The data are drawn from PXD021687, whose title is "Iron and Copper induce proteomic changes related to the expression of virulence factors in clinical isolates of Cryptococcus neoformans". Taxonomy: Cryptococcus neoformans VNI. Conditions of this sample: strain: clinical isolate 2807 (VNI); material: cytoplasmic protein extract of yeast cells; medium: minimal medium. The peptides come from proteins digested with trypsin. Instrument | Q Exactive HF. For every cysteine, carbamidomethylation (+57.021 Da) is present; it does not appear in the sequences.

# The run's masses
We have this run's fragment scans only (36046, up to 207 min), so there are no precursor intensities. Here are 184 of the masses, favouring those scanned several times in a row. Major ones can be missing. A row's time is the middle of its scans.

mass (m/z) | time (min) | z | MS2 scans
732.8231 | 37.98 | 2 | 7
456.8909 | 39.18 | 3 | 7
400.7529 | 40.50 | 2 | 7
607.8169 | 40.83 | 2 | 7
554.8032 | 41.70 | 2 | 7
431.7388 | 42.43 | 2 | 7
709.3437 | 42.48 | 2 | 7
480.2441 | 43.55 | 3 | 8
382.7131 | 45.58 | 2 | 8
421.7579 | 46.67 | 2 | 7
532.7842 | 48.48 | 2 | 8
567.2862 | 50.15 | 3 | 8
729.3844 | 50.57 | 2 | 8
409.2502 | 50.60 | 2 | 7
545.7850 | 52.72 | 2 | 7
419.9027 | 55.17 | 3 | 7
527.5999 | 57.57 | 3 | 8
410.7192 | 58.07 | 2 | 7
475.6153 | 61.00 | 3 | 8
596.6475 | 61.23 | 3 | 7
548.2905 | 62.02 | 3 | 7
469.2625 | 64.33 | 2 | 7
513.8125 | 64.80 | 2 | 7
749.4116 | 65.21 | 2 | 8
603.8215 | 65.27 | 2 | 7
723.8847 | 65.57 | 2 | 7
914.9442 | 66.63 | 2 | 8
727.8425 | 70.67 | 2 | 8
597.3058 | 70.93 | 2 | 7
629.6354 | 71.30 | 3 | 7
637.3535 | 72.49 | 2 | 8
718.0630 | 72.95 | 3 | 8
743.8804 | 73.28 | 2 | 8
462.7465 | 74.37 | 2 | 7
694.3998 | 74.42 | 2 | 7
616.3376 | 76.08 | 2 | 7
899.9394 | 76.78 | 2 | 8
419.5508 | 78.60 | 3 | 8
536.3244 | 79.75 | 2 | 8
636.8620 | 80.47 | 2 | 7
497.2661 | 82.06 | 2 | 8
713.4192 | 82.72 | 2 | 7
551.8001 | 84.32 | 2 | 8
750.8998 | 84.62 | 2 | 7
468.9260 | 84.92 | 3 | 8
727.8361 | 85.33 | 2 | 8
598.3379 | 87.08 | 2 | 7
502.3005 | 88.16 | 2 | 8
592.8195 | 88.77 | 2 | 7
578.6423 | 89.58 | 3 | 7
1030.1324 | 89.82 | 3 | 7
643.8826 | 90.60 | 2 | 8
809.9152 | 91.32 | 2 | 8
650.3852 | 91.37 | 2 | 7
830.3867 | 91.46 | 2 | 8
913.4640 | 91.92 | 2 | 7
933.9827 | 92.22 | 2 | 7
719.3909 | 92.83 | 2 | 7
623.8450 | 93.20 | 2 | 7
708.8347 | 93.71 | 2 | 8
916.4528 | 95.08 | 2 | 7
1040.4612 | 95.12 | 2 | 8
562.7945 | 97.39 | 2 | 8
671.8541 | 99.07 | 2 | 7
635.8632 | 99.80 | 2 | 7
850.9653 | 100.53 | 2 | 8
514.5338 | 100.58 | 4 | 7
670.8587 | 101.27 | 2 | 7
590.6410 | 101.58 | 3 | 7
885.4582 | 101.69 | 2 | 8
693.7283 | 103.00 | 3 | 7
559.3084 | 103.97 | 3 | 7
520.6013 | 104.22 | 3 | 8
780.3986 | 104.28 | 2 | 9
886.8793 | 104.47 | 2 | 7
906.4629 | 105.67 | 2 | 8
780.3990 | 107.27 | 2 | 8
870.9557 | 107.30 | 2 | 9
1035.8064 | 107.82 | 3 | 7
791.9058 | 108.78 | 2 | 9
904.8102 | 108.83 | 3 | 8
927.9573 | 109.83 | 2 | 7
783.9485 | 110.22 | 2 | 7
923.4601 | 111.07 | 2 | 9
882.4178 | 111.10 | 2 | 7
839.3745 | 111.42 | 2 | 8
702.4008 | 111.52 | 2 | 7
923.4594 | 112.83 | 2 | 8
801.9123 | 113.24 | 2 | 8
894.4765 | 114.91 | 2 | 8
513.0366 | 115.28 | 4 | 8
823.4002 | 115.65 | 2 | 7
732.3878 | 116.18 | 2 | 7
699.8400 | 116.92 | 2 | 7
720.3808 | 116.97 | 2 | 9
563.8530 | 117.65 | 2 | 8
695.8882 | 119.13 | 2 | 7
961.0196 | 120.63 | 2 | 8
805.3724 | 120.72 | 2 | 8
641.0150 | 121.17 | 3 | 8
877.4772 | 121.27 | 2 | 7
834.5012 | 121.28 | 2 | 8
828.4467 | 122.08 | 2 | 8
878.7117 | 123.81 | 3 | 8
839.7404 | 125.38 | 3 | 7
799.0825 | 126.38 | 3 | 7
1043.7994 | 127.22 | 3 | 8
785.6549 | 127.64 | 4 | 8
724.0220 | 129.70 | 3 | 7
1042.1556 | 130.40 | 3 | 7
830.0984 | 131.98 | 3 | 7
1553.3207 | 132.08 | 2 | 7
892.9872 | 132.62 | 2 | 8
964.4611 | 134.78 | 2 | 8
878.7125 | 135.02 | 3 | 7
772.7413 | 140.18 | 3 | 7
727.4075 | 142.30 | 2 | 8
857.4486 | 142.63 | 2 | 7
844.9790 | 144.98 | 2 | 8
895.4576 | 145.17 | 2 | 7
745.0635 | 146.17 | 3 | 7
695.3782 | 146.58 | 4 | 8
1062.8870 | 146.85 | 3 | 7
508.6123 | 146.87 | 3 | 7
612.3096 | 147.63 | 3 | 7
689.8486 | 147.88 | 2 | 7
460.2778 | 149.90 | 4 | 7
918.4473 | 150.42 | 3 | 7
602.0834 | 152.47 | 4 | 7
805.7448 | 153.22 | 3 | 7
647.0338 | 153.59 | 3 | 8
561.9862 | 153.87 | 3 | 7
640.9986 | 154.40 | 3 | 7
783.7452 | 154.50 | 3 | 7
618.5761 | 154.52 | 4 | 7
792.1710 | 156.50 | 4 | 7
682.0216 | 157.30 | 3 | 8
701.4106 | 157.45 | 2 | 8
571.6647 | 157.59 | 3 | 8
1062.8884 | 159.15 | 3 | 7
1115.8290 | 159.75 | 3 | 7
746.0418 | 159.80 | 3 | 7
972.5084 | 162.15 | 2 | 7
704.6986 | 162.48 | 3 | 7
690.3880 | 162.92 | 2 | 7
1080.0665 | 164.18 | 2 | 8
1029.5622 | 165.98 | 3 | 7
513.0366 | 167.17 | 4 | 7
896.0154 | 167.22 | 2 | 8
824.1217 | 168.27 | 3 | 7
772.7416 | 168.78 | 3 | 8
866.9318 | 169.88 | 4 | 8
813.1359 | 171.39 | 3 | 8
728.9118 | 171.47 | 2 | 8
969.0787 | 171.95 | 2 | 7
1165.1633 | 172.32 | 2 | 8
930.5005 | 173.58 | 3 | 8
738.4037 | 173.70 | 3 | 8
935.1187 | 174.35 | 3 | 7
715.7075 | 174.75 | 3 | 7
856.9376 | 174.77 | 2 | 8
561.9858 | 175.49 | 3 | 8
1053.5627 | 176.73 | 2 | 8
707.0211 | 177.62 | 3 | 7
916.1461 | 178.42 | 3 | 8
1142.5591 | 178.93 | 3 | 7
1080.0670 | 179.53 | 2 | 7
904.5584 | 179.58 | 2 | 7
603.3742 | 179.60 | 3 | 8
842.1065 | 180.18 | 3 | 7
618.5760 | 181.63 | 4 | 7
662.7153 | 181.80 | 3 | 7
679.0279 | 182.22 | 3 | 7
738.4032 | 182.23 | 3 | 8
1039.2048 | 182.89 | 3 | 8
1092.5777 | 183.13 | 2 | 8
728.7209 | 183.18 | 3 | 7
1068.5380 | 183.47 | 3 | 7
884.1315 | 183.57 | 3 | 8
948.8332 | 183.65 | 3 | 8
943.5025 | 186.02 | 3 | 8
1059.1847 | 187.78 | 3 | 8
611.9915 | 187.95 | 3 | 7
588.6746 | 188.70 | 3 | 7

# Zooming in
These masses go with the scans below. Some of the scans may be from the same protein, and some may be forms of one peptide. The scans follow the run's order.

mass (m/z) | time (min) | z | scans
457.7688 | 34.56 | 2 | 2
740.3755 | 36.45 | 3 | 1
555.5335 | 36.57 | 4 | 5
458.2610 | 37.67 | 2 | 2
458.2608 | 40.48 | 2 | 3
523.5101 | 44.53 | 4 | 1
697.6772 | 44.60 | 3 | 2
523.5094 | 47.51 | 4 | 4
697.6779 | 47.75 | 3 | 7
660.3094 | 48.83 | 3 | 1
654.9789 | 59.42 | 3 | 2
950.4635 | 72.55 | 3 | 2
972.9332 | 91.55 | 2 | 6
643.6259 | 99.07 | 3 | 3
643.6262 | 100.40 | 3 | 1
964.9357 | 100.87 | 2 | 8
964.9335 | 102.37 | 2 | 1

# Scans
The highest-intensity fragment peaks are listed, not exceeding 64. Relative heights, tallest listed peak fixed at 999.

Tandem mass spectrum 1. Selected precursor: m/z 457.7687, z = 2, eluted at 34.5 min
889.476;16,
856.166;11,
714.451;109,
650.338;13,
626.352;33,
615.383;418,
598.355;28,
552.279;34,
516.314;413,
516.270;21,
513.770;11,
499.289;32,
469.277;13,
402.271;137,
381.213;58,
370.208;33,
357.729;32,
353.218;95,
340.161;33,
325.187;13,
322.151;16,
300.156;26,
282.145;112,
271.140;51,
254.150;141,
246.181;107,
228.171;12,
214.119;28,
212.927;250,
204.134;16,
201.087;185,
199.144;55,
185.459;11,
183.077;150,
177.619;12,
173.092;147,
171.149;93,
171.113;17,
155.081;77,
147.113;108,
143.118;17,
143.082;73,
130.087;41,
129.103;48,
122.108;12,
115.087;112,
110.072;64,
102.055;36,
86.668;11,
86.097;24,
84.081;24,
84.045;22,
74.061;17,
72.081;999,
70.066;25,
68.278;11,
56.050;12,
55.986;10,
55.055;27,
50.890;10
Top hit: EAVVNGVVK
Match confidence: 99%
Source protein: Fructose-bisphosphate aldolase (CNAG_06770, J9VI18)
Assigned peaks:
72.081	imm V
615.383	y6
516.314	y5
201.087	b2
183.077	b2-H2O
173.092	a2
402.271	y4
282.145	b3-H2O
714.451	y7
147.113	y1
246.181	y2
171.149	internal-VV-CO
381.213	b4-H2O
199.144	internal-VV
271.140	internal-VNG
129.103	y1-H2O
130.087	y1-NH3
102.055	a1
552.279	b6-H2O
370.208	internal-VVNG
499.289	y5-NH3
357.729	y7²⁺
214.119	internal-VN
598.355	y6-NH3
300.156	b3
84.081	imm K-NH3
84.045	imm E-H2O
171.113	internal-AV
143.118	internal-AV-CO
228.171	y2-H2O

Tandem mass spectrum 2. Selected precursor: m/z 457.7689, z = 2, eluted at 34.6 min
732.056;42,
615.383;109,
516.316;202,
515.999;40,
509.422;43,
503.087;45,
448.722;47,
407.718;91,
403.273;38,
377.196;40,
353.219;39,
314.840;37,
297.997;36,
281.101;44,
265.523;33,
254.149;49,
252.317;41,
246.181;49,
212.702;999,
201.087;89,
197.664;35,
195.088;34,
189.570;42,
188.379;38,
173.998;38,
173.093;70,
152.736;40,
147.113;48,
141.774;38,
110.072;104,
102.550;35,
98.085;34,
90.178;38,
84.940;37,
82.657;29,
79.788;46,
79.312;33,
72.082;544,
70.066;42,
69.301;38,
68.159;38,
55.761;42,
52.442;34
The same precursor as scan 1 and at about the same time. Shared peaks include scan 1's b2, y1, y2, y5 and y6.
Top hit: EAVVNGVVK
Match confidence: 99%
Source protein: Fructose-bisphosphate aldolase (CNAG_06770, J9VI18)
Assigned peaks:
72.082	imm V
516.316	y5
615.383	y6
201.087	b2
173.093	a2
246.181	y2
147.113	y1

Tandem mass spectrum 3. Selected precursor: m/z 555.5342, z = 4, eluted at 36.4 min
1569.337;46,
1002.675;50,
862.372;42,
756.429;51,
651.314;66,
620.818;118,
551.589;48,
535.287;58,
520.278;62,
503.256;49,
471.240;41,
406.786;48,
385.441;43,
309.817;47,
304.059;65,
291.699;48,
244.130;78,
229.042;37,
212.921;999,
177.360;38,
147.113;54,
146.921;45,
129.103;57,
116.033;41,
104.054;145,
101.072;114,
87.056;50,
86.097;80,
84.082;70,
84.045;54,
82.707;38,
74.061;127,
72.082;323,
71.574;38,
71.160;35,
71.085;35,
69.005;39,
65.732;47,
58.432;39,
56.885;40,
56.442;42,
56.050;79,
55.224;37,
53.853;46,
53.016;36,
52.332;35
Top hit: KDYLMTQVGNPDGADKPNKK
Match confidence: 90%
Source protein: Fructose-bisphosphate aldolase (CNAG_06770, J9VI18)
Assigned peaks:
72.082	imm V
104.054	imm M
74.061	y1²⁺
620.818	y12²⁺
101.072	imm Q
86.097	imm L/I
244.130	b2
84.082	imm K-NH3
651.314	b5
520.278	b4
535.287	y10²⁺
129.103	y1-H2O
84.045	imm Q-NH3
147.113	y1
87.056	imm N
503.256	b4-NH3

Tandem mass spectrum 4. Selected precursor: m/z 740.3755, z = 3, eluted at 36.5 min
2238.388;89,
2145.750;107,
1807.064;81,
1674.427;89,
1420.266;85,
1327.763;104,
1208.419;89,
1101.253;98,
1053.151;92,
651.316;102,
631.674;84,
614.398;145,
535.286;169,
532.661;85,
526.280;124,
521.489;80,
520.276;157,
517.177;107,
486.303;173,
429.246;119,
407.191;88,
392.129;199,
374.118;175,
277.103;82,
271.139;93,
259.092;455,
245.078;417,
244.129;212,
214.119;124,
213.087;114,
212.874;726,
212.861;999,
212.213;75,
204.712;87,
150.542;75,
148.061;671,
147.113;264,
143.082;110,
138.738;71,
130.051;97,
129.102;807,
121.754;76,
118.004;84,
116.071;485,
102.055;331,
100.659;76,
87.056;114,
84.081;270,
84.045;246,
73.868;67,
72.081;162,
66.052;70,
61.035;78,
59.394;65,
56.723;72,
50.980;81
Same neutral mass as scan 3, at another charge and at about the same time. Shared peaks include scan 3's b2, b4, b5, y1 and y10²⁺.
Top hit: KDYLMTQVGNPDGADKPNKK
Match confidence: 90%
Source protein: Fructose-bisphosphate aldolase (CNAG_06770, J9VI18)
Assigned peaks:
129.102	y1-H2O
84.081	imm K-NH3
147.113	y1
84.045	imm Q-NH3
244.129	b2
486.303	y4
535.286	y10²⁺
72.081	imm V
520.276	b4
614.398	y5
526.280	y10-H2O²⁺
429.246	y8²⁺
87.056	imm N
651.316	b5
407.191	b3

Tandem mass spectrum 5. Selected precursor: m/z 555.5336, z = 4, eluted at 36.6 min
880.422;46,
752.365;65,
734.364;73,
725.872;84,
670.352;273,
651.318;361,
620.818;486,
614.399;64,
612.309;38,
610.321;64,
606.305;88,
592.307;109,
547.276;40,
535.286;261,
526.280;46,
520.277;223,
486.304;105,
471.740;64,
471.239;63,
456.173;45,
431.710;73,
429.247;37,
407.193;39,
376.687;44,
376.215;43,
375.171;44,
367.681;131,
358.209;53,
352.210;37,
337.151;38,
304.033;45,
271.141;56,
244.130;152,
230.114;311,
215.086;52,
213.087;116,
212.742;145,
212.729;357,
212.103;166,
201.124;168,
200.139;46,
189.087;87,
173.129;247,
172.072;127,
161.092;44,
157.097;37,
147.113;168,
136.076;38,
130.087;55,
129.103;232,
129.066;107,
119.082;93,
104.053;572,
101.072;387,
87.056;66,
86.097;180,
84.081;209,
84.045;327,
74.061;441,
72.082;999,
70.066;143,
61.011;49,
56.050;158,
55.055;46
Same neutral mass as scan 4, in a different charge state and at about the same time. The peaks in common include that scan's b3, b4, b5, y1, y4, y5, y8²⁺ and y10²⁺.
Top hit: KDYLMTQVGNPDGADKPNKK
Match confidence: 99%
Source protein: Fructose-bisphosphate aldolase (CNAG_06770, J9VI18)
Assigned peaks:
72.082	imm V
104.053	imm M
620.818	y12²⁺
74.061	y1²⁺
101.072	imm Q
651.318	b5
84.045	imm Q-NH3
230.114	internal-TQ
670.352	y13²⁺
535.286	y10²⁺
129.103	y1-H2O
520.277	b4
84.081	imm K-NH3
86.097	imm L/I
147.113	y1
212.103	internal-NP
244.130	b2
70.066	imm P
367.681	b6-H2O²⁺
172.072	internal-GN
213.087	internal-PD
592.307	y11²⁺
129.066	internal-GA
486.304	y4
725.872	y14-NH3²⁺
431.710	b7-H2O²⁺
87.056	imm N
752.365	b6
614.399	y5
271.141	internal-VGN
130.087	y1-NH3
880.422	b7
526.280	y10-H2O²⁺
456.173	internal-PDGAD
376.687	b6²⁺
407.193	b3
612.309	y12-NH3²⁺
136.076	imm Y
157.097	internal-VG
429.247	y8²⁺

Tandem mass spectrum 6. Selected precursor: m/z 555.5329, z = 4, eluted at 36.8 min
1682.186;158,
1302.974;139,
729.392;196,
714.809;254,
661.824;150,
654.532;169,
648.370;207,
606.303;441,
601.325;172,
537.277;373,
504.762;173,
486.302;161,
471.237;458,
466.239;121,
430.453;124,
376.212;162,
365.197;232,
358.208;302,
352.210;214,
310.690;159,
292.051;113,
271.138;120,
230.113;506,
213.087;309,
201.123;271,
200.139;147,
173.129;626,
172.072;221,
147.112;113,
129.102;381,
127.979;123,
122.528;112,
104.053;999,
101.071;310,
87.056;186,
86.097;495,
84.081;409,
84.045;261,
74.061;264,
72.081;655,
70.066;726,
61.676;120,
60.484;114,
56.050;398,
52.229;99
Top hit: KKDYLMTQVGNPDGADKPNK
Match confidence: 90%
Source protein: Fructose-bisphosphate aldolase (CNAG_06770, J9VI18)
Assigned peaks:
104.053	imm M
70.066	imm P
72.081	imm V
230.113	internal-TQ
86.097	imm L/I
471.237	y9²⁺
606.303	y12²⁺
84.081	imm K-NH3
129.102	b2²⁺
101.071	imm Q
213.087	internal-PD
358.208	y3
74.061	y1²⁺
84.045	imm Q-NH3
365.197	y7²⁺
172.072	internal-GN
648.370	b5
729.392	y7
87.056	imm N
504.762	b8²⁺
601.325	y5
486.302	y4
661.824	y13-NH3²⁺
271.138	internal-VGN
147.112	y1

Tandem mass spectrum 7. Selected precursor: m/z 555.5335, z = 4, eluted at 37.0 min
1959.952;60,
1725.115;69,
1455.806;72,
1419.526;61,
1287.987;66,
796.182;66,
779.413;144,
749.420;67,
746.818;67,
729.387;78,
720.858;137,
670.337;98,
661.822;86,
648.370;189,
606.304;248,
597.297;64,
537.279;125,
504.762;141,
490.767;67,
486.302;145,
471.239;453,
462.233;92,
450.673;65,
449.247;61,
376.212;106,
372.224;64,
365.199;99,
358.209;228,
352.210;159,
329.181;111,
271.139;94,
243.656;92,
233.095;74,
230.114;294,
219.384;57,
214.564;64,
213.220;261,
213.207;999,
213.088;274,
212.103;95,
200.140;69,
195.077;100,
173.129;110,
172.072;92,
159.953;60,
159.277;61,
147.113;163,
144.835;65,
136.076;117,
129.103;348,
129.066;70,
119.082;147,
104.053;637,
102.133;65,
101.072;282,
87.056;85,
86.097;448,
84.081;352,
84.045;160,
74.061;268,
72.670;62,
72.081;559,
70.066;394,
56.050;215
The same precursor as scan 6 and at about the same time. Recurring here: scan 6's y1, y1²⁺, y3, y4, y7, y7²⁺, y9²⁺ and y12²⁺.
Top hit: KKDYLMTQVGNPDGADKPNK
Match confidence: 99%
Source protein: Fructose-bisphosphate aldolase (CNAG_06770, J9VI18)
Assigned peaks:
104.053	imm M
72.081	imm V
471.239	y9²⁺
86.097	imm L/I
70.066	imm P
84.081	imm K-NH3
129.103	b2²⁺
230.114	internal-TQ
101.072	imm Q
213.088	internal-PD
74.061	y1²⁺
606.304	y12²⁺
358.209	y3
648.370	b5
147.113	y1
84.045	imm Q-NH3
486.302	y4
779.413	b6
504.762	b8²⁺
720.858	y14²⁺
136.076	imm Y
329.181	internal-TQV
365.199	y7²⁺
670.337	y13²⁺
212.103	internal-NP
271.139	internal-VGN
243.656	y4²⁺
462.233	y9-H2O²⁺
172.072	internal-GN
661.822	y13-NH3²⁺
87.056	imm N
729.387	y7
233.095	internal-MT
129.066	internal-GA
597.297	y12-H2O²⁺
372.224	b3

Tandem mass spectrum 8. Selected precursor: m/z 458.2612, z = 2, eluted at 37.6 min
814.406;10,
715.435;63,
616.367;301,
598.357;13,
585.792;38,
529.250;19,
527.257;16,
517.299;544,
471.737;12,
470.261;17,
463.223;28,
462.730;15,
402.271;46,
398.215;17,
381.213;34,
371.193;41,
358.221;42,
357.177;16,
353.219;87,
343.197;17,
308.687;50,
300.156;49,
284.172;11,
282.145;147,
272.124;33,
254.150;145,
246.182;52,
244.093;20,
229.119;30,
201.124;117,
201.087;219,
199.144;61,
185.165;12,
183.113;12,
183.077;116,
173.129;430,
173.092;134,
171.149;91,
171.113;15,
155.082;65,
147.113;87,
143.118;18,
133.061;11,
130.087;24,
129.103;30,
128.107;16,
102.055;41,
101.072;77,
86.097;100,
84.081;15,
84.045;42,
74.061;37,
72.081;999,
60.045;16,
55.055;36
Compared with scan 2, the neutral mass is about 0.98 Da heavier. Recurring here: that scan's b2, y1 and y2. Moved by the same mass: that scan's y5 to 517.299, y6 to 616.367.
Top hit: EAVVN[Deamidated]GVVK
Match confidence: 99%
Source protein: Fructose-bisphosphate aldolase (CNAG_06770, J9VI18)
Assigned peaks:
72.081	imm V
517.299	y5
616.367	y6
201.087	b2
282.145	b3-H2O
173.092	a2
183.077	b2-H2O
171.149	internal-VV-CO
147.113	y1
715.435	y7
199.144	internal-VV
246.182	y2
308.687	y6²⁺
300.156	b3
402.271	y4
358.221	y7²⁺
84.045	imm E-H2O
371.193	internal-VVN[Deamidated]G
102.055	a1
381.213	b4-H2O
272.124	internal-VN[Deamidated]G
129.103	y1-H2O
130.087	y1-NH3
143.118	internal-AV-CO
171.113	internal-AV
84.081	imm K-NH3

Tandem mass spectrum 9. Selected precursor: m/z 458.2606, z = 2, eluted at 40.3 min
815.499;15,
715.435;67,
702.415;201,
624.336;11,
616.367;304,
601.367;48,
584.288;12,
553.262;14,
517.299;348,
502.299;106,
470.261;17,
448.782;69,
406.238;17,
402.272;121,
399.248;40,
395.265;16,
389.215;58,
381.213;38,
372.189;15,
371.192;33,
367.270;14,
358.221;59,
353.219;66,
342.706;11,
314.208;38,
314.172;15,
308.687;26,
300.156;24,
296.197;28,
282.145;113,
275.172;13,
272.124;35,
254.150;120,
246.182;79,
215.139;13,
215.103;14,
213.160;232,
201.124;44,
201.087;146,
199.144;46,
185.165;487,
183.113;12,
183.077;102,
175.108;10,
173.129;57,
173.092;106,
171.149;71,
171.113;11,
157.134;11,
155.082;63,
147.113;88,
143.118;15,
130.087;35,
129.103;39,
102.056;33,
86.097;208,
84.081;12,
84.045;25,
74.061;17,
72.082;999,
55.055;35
The same precursor as scan 8, but 3 min later. Shared peaks include scan 8's y1, y2, y4, y5, y6, y6²⁺, y7 and y7²⁺.
Top hit: EAVVN[Deamidated]GVVK
Match confidence: 99%
Source protein: Fructose-bisphosphate aldolase (CNAG_06770, J9VI18)
Assigned peaks:
72.082	imm V
517.299	y5
616.367	y6
201.087	b2
402.272	y4
282.145	b3-H2O
173.092	a2
183.077	b2-H2O
147.113	y1
246.182	y2
171.149	internal-VV-CO
715.435	y7
358.221	y7²⁺
199.144	internal-VV
129.103	y1-H2O
381.213	b4-H2O
272.124	internal-VN[Deamidated]G
130.087	y1-NH3
102.056	a1
371.192	internal-VVN[Deamidated]G
308.687	y6²⁺
84.045	imm E-H2O
300.156	b3
314.172	internal-VVN[Deamidated]
143.118	internal-AV-CO
553.262	b6-H2O
215.103	internal-VN[Deamidated]
84.081	imm K-NH3
171.113	internal-AV

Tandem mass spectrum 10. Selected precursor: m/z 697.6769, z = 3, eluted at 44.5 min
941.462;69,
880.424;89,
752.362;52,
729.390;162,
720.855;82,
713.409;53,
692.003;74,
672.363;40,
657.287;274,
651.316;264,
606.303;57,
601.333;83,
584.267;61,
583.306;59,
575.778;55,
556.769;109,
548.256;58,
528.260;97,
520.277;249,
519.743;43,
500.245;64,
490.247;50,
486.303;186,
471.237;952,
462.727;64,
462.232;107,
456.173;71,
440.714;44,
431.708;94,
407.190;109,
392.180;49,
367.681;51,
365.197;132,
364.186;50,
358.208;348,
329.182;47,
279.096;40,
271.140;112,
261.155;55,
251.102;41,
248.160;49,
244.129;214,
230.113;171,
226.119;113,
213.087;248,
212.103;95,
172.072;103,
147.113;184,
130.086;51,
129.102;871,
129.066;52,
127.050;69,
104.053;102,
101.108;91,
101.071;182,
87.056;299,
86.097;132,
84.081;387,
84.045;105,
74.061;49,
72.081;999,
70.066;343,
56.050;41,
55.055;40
Relative to scan 6, the neutral mass is about 128.09 Da lighter. The peaks in common include that scan's y1²⁺, y3, y4, y5, y7, y7²⁺, y9²⁺ and y12²⁺. Shifted by that mass, divided by the ion's charge: that scan's b5 to 520.277 (b4 here), b8²⁺ to 440.714 (b7²⁺ here).
Top hit: KDYLMTQVGNPDGADKPNK
Match confidence: 99%
Source protein: Fructose-bisphosphate aldolase (CNAG_06770, J9VI18)
Assigned peaks:
72.081	imm V
471.237	y9²⁺
129.102	y1-H2O
84.081	imm K-NH3
358.208	y3
70.066	imm P
87.056	imm N
651.316	b5
520.277	b4
213.087	internal-PD
244.129	b2
486.303	y4
147.113	y1
101.071	imm Q
230.113	internal-TQ
729.390	y7
365.197	y7²⁺
86.097	imm L/I
226.119	b2-H2O
271.140	internal-VGN
556.769	y11²⁺
407.190	b3
462.232	y9-H2O²⁺
84.045	imm Q-NH3
172.072	internal-GN
104.053	imm M
528.260	y10²⁺
212.103	internal-NP
431.708	b7-H2O²⁺
101.108	a1
880.424	b7
601.333	y5
720.855	y14²⁺
692.003	p-NH3³⁺
456.173	internal-PDGAD
941.462	y9
462.727	y9-NH3²⁺
584.267	internal-PDGADK
548.256	y11-NH3²⁺
606.303	y12²⁺
261.155	y2
575.778	b10²⁺
752.362	b6
129.066	internal-GA
130.086	y1-NH3
367.681	b6-H2O²⁺
490.247	b8²⁺
392.180	internal-DYL
74.061	y1²⁺
329.182	internal-TQV
440.714	b7²⁺
519.743	y10-NH3²⁺
251.102	internal-DY-CO
672.363	y6
279.096	internal-DY

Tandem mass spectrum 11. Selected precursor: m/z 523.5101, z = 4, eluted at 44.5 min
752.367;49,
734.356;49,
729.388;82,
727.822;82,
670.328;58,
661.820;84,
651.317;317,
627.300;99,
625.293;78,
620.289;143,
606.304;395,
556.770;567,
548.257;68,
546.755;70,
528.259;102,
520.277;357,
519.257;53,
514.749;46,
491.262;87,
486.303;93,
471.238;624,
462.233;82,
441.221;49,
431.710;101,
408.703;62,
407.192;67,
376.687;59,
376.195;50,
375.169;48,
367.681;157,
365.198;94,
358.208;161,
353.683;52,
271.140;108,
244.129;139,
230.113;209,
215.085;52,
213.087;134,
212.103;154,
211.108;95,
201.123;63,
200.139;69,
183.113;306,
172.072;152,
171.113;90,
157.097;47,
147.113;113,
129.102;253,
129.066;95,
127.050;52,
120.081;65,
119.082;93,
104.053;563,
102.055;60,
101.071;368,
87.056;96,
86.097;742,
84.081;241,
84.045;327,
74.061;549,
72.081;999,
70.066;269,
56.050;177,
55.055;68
Same neutral mass as scan 10, at another charge and at about the same time. Recurring here: scan 10's y3, y4, y7, y7²⁺, y9²⁺, y10²⁺, y11²⁺ and y12²⁺.
Top hit: KDYLMTQVGNPDGADKPNK
Match confidence: 99%
Source protein: Fructose-bisphosphate aldolase (CNAG_06770, J9VI18)
Assigned peaks:
72.081	imm V
86.097	imm L/I
471.238	y9²⁺
556.770	y11²⁺
104.053	imm M
74.061	y1²⁺
606.304	y12²⁺
101.071	imm Q
520.277	b4
84.045	imm Q-NH3
651.317	b5
70.066	imm P
129.102	y1-H2O
84.081	imm K-NH3
230.113	internal-TQ
358.208	y3
367.681	b6-H2O²⁺
212.103	internal-NP
172.072	internal-GN
244.129	b2
213.087	internal-PD
147.113	y1
271.140	internal-VGN
528.259	y10²⁺
431.710	b7-H2O²⁺
87.056	imm N
129.066	internal-GA
365.198	y7²⁺
486.303	y4
661.820	y13-NH3²⁺
729.388	y7
462.233	y9-H2O²⁺
548.257	y11-NH3²⁺
407.192	b3
376.687	b6²⁺
670.328	y13²⁺
519.257	p-NH3⁴⁺
734.356	b6-H2O
752.367	b6
157.097	internal-VG

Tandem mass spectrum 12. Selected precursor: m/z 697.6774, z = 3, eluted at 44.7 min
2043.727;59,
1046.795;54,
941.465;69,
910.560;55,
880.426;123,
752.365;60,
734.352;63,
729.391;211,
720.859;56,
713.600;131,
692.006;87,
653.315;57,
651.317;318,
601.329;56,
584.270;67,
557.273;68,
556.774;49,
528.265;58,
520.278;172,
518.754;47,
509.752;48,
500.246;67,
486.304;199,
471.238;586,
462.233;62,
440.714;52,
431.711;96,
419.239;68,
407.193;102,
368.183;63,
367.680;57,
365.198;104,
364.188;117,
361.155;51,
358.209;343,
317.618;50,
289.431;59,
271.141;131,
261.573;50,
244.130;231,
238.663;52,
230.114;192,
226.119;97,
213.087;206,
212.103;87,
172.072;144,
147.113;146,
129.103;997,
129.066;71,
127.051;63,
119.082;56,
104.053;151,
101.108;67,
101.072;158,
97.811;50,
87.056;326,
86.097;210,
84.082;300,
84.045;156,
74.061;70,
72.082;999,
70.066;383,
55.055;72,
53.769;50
The same neutral mass as scan 11, in a different charge state and at about the same time. Shared peaks include that scan's y1²⁺, y3, y4, y7, y7²⁺, y9²⁺, y10²⁺ and y11²⁺.
Top hit: KDYLMTQVGNPDGADKPNK
Match confidence: 99%
Source protein: Fructose-bisphosphate aldolase (CNAG_06770, J9VI18)
Assigned peaks:
72.082	imm V
129.103	y1-H2O
471.238	y9²⁺
70.066	imm P
358.209	y3
87.056	imm N
651.317	b5
84.082	imm K-NH3
244.130	b2
729.391	y7
86.097	imm L/I
213.087	internal-PD
486.304	y4
230.114	internal-TQ
520.278	b4
101.072	imm Q
84.045	imm Q-NH3
104.053	imm M
147.113	y1
172.072	internal-GN
271.141	internal-VGN
880.426	b7
365.198	y7²⁺
407.193	b3
226.119	b2-H2O
431.711	b7-H2O²⁺
212.103	internal-NP
692.006	p-NH3³⁺
129.066	internal-GA
74.061	y1²⁺
941.465	y9
557.273	y11²⁺ 13C
584.270	internal-PDGADK
101.108	a1
734.352	b6-H2O
462.233	y9-H2O²⁺
752.365	b6
528.265	y10²⁺
367.680	b6-H2O²⁺
720.859	y14²⁺
601.329	y5
440.714	b7²⁺
361.155	internal-MTQ
556.774	y11²⁺
509.752	b9-H2O²⁺

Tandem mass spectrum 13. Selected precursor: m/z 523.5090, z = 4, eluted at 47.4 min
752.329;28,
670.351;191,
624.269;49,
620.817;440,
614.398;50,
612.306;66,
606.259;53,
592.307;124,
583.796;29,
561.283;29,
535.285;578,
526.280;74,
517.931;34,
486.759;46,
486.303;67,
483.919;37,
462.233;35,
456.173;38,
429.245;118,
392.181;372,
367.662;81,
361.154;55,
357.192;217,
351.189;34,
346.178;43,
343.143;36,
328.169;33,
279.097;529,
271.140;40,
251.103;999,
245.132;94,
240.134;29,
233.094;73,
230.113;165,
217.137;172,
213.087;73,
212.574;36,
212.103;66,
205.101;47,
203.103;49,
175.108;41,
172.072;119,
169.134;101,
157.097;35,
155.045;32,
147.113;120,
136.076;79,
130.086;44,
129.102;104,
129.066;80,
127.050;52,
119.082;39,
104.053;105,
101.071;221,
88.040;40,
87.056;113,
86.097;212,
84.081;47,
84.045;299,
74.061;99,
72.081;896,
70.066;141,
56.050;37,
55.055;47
Compared with scan 4, this peptide measures about 128.10 Da lighter. Recurring here: that scan's y1, y4, y5, y8²⁺ and y10²⁺. Moved by the same mass: scan 4's b3 to 279.097 (b2 here), b4 to 392.181 (b3 here).
Top hit: DYLMTQVGNPDGADKPNKK
Match confidence: 99%
Source protein: Fructose-bisphosphate aldolase (CNAG_06770, J9VI18)
Assigned peaks:
251.103	a2
72.081	imm V
535.285	y10²⁺
279.097	b2
620.817	y12²⁺
392.181	b3
84.045	imm Q-NH3
101.071	imm Q
357.192	y10³⁺
86.097	imm L/I
670.351	y13²⁺
217.137	internal-LM-CO
230.113	internal-TQ
70.066	imm P
592.307	y11²⁺
147.113	y1
172.072	internal-GN
429.245	y8²⁺
87.056	imm N
104.053	imm M
129.102	y1-H2O
74.061	y1²⁺
245.132	internal-LM
129.066	internal-GA
136.076	imm Y
526.280	y10-H2O²⁺
213.087	internal-PD
233.094	internal-MT
486.303	y4
612.306	y12-NH3²⁺
212.103	internal-NP
361.154	internal-MTQ
606.259	b5-H2O
614.398	y5
624.269	b5
84.081	imm K-NH3
205.101	internal-MT-CO
486.759	y9²⁺
130.086	y1-NH3
346.178	internal-LMT
88.040	a1
271.140	internal-VGN
456.173	internal-PDGAD
343.143	internal-MTQ-H2O
157.097	internal-VG
328.169	internal-LMT-H2O
583.796	y11-NH3²⁺
752.329	b6

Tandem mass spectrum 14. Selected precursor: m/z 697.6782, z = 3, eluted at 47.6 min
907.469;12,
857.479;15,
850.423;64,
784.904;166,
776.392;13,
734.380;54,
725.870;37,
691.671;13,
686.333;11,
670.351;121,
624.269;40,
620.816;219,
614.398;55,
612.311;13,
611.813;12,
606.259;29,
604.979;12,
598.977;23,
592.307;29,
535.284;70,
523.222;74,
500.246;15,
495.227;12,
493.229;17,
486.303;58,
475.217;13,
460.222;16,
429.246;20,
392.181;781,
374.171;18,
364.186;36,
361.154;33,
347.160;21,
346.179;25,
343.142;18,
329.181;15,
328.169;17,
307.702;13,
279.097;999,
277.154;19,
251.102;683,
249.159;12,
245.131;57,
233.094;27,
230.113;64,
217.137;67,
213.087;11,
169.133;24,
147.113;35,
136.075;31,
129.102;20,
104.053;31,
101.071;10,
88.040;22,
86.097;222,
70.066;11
The same neutral mass as scan 13, at another charge and at about the same time. The peaks in common include that scan's y1, y4, y5, y8²⁺, y10²⁺, y11²⁺, y12²⁺ and y13²⁺.
Top hit: DYLMTQVGNPDGADKPNKK
Match confidence: 99%
Source protein: Fructose-bisphosphate aldolase (CNAG_06770, J9VI18)
Assigned peaks:
279.097	b2
392.181	b3
251.102	a2
86.097	imm L/I
620.816	y12²⁺
784.904	y15²⁺
670.351	y13²⁺
523.222	b4
535.284	y10²⁺
217.137	internal-LM-CO
230.113	internal-TQ
850.423	y16²⁺
486.303	y4
245.131	internal-LM
614.398	y5
734.380	y14²⁺
624.269	b5
725.870	y14-NH3²⁺
364.186	a3
147.113	y1
361.154	internal-MTQ
104.053	imm M
136.075	imm Y
592.307	y11²⁺
606.259	b5-H2O
233.094	internal-MT
346.179	internal-LMT
88.040	a1
429.246	y8²⁺
129.102	y1-H2O
277.154	internal-YL
374.171	b3-H2O
343.142	internal-MTQ-H2O
328.169	internal-LMT-H2O
460.222	internal-MTQV
329.181	internal-TQV
857.479	y8
776.392	y15-NH3²⁺
612.311	y12-H2O²⁺ 13C
691.671	p-H2O³⁺
307.702	y5²⁺
604.979	y17³⁺
249.159	internal-YL-CO
495.227	a4
611.813	y12-H2O²⁺
213.087	internal-PD
70.066	imm P
101.071	imm Q

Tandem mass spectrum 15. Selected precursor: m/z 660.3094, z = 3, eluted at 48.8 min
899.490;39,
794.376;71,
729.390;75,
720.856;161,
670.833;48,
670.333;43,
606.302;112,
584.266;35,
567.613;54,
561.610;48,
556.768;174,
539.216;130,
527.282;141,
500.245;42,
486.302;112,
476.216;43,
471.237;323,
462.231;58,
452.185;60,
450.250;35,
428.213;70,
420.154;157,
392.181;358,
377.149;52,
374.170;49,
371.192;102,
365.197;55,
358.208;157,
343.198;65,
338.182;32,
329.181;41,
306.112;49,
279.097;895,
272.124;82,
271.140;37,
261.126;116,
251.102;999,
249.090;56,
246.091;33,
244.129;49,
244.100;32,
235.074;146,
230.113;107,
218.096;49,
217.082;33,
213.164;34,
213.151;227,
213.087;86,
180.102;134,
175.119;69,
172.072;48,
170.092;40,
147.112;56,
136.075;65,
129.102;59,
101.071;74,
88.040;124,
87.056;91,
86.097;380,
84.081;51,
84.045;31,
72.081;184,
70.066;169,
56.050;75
Compared with scan 13, this peptide measures about 112.10 Da lighter. Recurring here: that scan's b2, b3 and y1.
Top hit: DYLM[Oxidation]TQVGNPDGADKPNK
Match confidence: 99%
Source protein: Fructose-bisphosphate aldolase (CNAG_06770, J9VI18)
Assigned peaks:
251.102	a2
279.097	b2
86.097	imm L/I
392.181	b3
471.237	y9²⁺
72.081	imm V
556.768	y11²⁺
70.066	imm P
720.856	y14²⁺
358.208	y3
539.216	b4
88.040	a1
261.126	internal-LM[Oxidation]
606.302	y12²⁺
486.302	y4
230.113	internal-TQ
87.056	imm N
213.087	internal-PD
729.390	y7
101.071	imm Q
794.376	y15²⁺
136.075	imm Y
129.102	y1-H2O
462.231	y9-H2O²⁺
147.112	y1
249.090	internal-M[Oxidation]T
365.197	y7²⁺
567.613	y16³⁺
377.149	internal-M[Oxidation]TQ
84.081	imm K-NH3
244.129	y2-NH3
374.170	b3-H2O
670.833	y13²⁺ 13C
172.072	internal-GN
670.333	y13²⁺
476.216	internal-M[Oxidation]TQV
329.181	internal-TQV
271.140	internal-VGN
584.266	internal-PDGADK
84.045	imm Q-NH3

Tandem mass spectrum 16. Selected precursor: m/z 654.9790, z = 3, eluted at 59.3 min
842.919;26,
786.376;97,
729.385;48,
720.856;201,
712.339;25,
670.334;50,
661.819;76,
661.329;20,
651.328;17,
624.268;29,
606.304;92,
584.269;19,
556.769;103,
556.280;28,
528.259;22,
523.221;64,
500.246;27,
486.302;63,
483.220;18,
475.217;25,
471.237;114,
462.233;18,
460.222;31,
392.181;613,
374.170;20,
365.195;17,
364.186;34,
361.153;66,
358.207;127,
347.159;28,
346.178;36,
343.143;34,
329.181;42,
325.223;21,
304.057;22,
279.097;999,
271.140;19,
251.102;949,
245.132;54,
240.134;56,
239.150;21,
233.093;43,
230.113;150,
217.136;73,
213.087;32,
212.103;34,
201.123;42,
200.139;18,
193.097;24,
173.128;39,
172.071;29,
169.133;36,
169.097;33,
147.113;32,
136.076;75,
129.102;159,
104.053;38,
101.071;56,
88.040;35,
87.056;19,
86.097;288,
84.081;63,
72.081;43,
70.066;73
Against scan 15, the neutral mass is about 15.99 Da lighter. Shared peaks include that scan's y4, y7, y7²⁺, y9²⁺, y11²⁺, y12²⁺, y13²⁺ and y14²⁺. Moved by the same mass, divided by the ion's charge: scan 15's b4 to 523.221, y15²⁺ to 786.376.
Top hit: DYLMTQVGNPDGADKPNK
Match confidence: 99%
Source protein: Fructose-bisphosphate aldolase (CNAG_06770, J9VI18)
Assigned peaks:
279.097	b2
251.102	a2
392.181	b3
86.097	imm L/I
720.856	y14²⁺
129.102	y1-H2O
230.113	internal-TQ
358.207	y3
471.237	y9²⁺
556.769	y11²⁺
786.376	y15²⁺
606.304	y12²⁺
661.819	y13-NH3²⁺
136.076	imm Y
70.066	imm P
217.136	internal-LM-CO
361.153	internal-MTQ
523.221	b4
486.302	y4
84.081	imm K-NH3
101.071	imm Q
245.132	internal-LM
670.334	y13²⁺
729.385	y7
233.093	internal-MT
72.081	imm V
329.181	internal-TQV
104.053	imm M
346.178	internal-LMT
88.040	a1
343.143	internal-MTQ-H2O
212.103	internal-NP
364.186	a3
213.087	internal-PD
147.113	y1
460.222	internal-MTQV
624.268	b5
172.071	internal-GN
842.919	y16²⁺
712.339	y14-NH3²⁺
528.259	y10²⁺
661.329	y13-H2O²⁺
374.170	b3-H2O
584.269	internal-PDGADK
271.140	internal-VGN
87.056	imm N
462.233	y9-H2O²⁺
365.195	y7²⁺

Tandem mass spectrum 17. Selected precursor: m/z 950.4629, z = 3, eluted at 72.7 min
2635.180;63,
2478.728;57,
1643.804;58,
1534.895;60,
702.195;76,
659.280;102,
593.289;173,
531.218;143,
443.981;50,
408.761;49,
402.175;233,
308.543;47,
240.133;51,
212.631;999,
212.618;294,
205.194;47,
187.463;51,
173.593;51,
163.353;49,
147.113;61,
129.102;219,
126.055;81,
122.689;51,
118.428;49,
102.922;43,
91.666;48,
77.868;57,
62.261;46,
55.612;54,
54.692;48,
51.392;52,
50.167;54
Top hit: YTHEQIGGDEEKPLYLVFHGGSGSTK
Match confidence: 60%
Source protein: Fructose-bisphosphate aldolase (CNAG_06770, J9VI18), if the peptide is right
Assigned peaks:
402.175	b3
129.102	y1-H2O
593.289	y7
531.218	b4
659.280	b5
147.113	y1

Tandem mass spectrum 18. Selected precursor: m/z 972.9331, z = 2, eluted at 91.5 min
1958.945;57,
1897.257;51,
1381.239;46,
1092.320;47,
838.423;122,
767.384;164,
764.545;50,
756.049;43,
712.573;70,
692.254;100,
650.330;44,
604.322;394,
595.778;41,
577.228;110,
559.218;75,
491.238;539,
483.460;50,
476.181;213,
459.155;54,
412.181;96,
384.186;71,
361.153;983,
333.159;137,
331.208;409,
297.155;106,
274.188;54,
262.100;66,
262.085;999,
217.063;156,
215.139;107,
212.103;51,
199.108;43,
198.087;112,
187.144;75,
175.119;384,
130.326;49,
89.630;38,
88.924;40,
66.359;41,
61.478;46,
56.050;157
Top hit: M[Oxidation]NVDTDTQWAYLCGVR
Match confidence: 99%
Source protein: Fructose-bisphosphate aldolase (CNAG_06770, J9VI18)
Assigned peaks:
262.085	b2
361.153	b3
491.238	y4
331.208	y3
604.322	y5
175.119	y1
476.181	b4
767.384	y6
333.159	a3
838.423	y7
198.087	b2-CH4SO
577.228	b5
297.155	b3-CH4SO
692.254	b6
412.181	b4-CH4SO
559.218	b5-H2O
274.188	y2
459.155	b4-NH3

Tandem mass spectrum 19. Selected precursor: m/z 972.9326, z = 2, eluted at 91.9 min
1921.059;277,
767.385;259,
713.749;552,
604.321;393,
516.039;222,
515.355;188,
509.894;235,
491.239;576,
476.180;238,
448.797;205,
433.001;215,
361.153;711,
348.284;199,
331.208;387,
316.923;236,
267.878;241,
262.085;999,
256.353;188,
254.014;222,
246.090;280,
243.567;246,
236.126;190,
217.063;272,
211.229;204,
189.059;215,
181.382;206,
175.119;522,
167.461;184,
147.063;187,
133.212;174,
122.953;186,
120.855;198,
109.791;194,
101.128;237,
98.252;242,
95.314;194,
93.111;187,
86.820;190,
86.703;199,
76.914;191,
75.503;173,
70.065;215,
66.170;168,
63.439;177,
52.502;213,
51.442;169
Same precursor as scan 18 and at about the same time. The peaks in common include that scan's b2, b3, b4, y1, y3, y4, y5 and y6.
Top hit: M[Oxidation]NVDTDTQWAYLCGVR
Match confidence: 99%
Source protein: Fructose-bisphosphate aldolase (CNAG_06770, J9VI18)
Assigned peaks:
262.085	b2
361.153	b3
491.239	y4
175.119	y1
604.321	y5
331.208	y3
767.385	y6
476.180	b4

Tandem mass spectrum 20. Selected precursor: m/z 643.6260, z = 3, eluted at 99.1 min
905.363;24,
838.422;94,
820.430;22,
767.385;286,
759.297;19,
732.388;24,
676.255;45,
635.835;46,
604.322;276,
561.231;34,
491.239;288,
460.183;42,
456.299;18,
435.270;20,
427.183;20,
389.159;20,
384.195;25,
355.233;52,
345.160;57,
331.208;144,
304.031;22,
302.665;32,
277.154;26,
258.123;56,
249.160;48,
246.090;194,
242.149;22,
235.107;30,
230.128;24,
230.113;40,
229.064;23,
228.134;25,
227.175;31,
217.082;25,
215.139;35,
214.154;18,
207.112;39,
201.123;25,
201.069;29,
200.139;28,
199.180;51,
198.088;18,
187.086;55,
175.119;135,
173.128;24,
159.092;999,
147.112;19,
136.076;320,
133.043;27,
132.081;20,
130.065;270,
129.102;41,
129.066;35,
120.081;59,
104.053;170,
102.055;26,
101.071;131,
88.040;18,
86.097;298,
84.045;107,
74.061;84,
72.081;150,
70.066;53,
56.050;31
Against scan 19, the neutral mass is about 15.99 Da lighter. Shared peaks include that scan's y1, y3, y4, y5 and y6. Shifted by that mass: that scan's b2 to 246.090, b3 to 345.160, b4 to 460.183.
Top hit: MNVDTDTQWAYLCGVR
Match confidence: 99%
Source protein: Fructose-bisphosphate aldolase (CNAG_06770, J9VI18)
Assigned peaks:
159.092	imm W
136.076	imm Y
86.097	imm L/I
491.239	y4
767.385	y6
604.322	y5
246.090	b2
104.053	imm M
72.081	imm V
331.208	y3
175.119	y1
101.071	imm Q
84.045	imm Q-NH3
838.422	y7
74.061	imm T
345.160	b3
258.123	internal-WA
249.160	internal-YL-CO
676.255	b6
460.183	b4
230.113	internal-TQ
207.112	internal-AY-CO
561.231	b5
302.665	y5²⁺
235.107	internal-AY
133.043	imm C(cam)
277.154	internal-YL
217.082	internal-DT
384.195	y6²⁺
230.128	internal-WA-CO
905.363	b8
229.064	b2-NH3
759.297	b7-H2O
88.040	imm D

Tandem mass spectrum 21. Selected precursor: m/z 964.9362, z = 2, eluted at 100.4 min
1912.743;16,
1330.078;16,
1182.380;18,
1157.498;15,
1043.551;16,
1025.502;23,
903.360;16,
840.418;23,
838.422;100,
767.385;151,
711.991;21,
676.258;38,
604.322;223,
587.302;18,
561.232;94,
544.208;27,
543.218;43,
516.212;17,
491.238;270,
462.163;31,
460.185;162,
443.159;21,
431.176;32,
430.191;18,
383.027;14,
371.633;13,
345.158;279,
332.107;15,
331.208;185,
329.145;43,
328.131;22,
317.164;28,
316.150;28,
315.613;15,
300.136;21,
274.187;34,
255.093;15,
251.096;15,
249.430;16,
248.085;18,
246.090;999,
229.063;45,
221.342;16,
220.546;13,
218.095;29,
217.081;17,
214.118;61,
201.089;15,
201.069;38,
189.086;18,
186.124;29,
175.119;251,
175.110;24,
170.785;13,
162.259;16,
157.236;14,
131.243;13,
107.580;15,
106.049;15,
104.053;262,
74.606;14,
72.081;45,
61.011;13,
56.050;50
Same neutral mass as scan 20, at another charge. The peaks in common include that scan's b5, b6, y1, y3, y4, y5, y6 and y7.
Top hit: MNVDTDTQWAYLCGVR
Match confidence: 99%
Source protein: Fructose-bisphosphate aldolase (CNAG_06770, J9VI18)
Assigned peaks:
246.090	b2
345.158	b3
491.238	y4
104.053	imm M
175.119	y1
604.322	y5
331.208	y3
460.185	b4
767.385	y6
838.422	y7
561.232	b5
214.118	internal-NV
72.081	imm V
229.063	b2-NH3
329.145	internal-NVD
543.218	b5-H2O
676.258	b6
274.187	y2
431.176	internal-VDTD
218.095	a2
186.124	internal-NV-CO
316.150	internal-VDT
317.164	a3
544.208	b5-NH3
328.131	b3-NH3
443.159	b4-NH3
430.191	internal-NVDT
189.086	internal-DT-CO
217.081	internal-DT
332.107	internal-DTD

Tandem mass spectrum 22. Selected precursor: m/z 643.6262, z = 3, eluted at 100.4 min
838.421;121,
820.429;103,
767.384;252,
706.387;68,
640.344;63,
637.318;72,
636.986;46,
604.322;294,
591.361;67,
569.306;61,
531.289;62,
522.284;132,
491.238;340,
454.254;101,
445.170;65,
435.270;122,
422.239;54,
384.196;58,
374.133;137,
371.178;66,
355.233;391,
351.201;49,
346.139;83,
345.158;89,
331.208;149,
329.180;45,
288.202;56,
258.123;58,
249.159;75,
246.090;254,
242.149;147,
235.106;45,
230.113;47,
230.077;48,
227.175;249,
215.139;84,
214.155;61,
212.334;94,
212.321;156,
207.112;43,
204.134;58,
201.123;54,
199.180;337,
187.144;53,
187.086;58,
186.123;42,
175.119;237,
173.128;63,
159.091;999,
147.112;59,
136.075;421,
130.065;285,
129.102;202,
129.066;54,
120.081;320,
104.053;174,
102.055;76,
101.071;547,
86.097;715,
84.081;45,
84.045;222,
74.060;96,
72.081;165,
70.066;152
The same precursor as scan 20. Recurring here: scan 20's b3, y1, y3, y4, y5, y6, y6²⁺ and y7.
Top hit: MNVDTDTQWAYLCGVR
Match confidence: 99%
Source protein: Fructose-bisphosphate aldolase (CNAG_06770, J9VI18)
Assigned peaks:
159.091	imm W
86.097	imm L/I
101.071	imm Q
136.075	imm Y
491.238	y4
604.322	y5
246.090	b2
767.384	y6
175.119	y1
84.045	imm Q-NH3
104.053	imm M
72.081	imm V
331.208	y3
838.421	y7
74.060	imm T
345.158	b3
384.196	y6²⁺
258.123	internal-WA
230.113	internal-TQ
235.106	internal-AY
207.112	internal-AY-CO
Probable second peptide in the scan: QDFAEATKEPGLAFAFGK, 3+, precursor 642.99. Ions: y1 147.112, y2 204.134, y3 351.201, y4 422.239, y5 569.306, y6 640.344

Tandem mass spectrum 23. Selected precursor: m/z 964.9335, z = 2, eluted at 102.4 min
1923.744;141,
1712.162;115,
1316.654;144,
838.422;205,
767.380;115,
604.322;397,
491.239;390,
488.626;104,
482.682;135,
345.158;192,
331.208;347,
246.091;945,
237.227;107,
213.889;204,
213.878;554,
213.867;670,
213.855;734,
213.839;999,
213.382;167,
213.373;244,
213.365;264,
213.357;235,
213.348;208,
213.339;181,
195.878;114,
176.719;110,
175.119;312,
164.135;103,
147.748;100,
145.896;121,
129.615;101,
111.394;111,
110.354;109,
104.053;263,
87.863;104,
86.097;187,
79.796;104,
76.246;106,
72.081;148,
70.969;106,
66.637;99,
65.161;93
The same neutral mass as scan 20, in a different charge state, but 3 min later. Shared peaks include scan 20's b2, b3, y1, y3, y4, y5, y6 and y7.
Top hit: MNVDTDTQWAYLCGVR
Match confidence: 99%
Source protein: Fructose-bisphosphate aldolase (CNAG_06770, J9VI18)
Assigned peaks:
246.091	b2
604.322	y5
491.239	y4
331.208	y3
175.119	y1
104.053	imm M
838.422	y7
345.158	b3
86.097	imm L/I
72.081	imm V
767.380	y6

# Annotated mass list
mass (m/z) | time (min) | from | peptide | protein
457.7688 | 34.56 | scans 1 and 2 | EAVVNGVVK | Fructose-bisphosphate aldolase (J9VI18)
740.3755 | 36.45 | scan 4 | KDYLMTQVGNPDGADKPNKK | Fructose-bisphosphate aldolase (J9VI18)
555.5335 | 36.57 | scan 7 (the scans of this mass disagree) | KKDYLMTQVGNPDGADKPNK | Fructose-bisphosphate aldolase (J9VI18)
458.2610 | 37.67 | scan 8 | EAVVN[Deamidated]GVVK | Fructose-bisphosphate aldolase (J9VI18)
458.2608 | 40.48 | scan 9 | EAVVN[Deamidated]GVVK | Fructose-bisphosphate aldolase (J9VI18)
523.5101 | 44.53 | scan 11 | KDYLMTQVGNPDGADKPNK | Fructose-bisphosphate aldolase (J9VI18)
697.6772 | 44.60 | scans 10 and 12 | KDYLMTQVGNPDGADKPNK | Fructose-bisphosphate aldolase (J9VI18)
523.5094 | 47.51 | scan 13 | DYLMTQVGNPDGADKPNKK | Fructose-bisphosphate aldolase (J9VI18)
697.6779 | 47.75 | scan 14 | DYLMTQVGNPDGADKPNKK | Fructose-bisphosphate aldolase (J9VI18)
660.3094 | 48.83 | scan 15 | DYLM[Oxidation]TQVGNPDGADKPNK | Fructose-bisphosphate aldolase (J9VI18)
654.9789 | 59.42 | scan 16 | DYLMTQVGNPDGADKPNK | Fructose-bisphosphate aldolase (J9VI18)
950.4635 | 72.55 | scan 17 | YTHEQIGGDEEKPLYLVFHGGSGSTK (uncertain) | Fructose-bisphosphate aldolase (J9VI18), if the peptide is right
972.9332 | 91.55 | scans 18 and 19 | M[Oxidation]NVDTDTQWAYLCGVR | Fructose-bisphosphate aldolase (J9VI18)
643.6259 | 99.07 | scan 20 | MNVDTDTQWAYLCGVR | Fructose-bisphosphate aldolase (J9VI18)
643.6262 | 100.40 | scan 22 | MNVDTDTQWAYLCGVR | Fructose-bisphosphate aldolase (J9VI18)
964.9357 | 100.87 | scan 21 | MNVDTDTQWAYLCGVR | Fructose-bisphosphate aldolase (J9VI18)
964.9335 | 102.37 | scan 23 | MNVDTDTQWAYLCGVR | Fructose-bisphosphate aldolase (J9VI18)

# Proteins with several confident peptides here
- Scans 1, 2, 3, 4, 5, 6, 7, 8, 9, 10, 11, 12, 13, 14, 15, 16, 18, 19, 20, 21, 22 and 23: 7 peptides of Fructose-bisphosphate aldolase (CNAG_06770, J9VI18). These scans cover residues 277-301 and 307-327 of its 359 residues. Scan 17 may belong here too.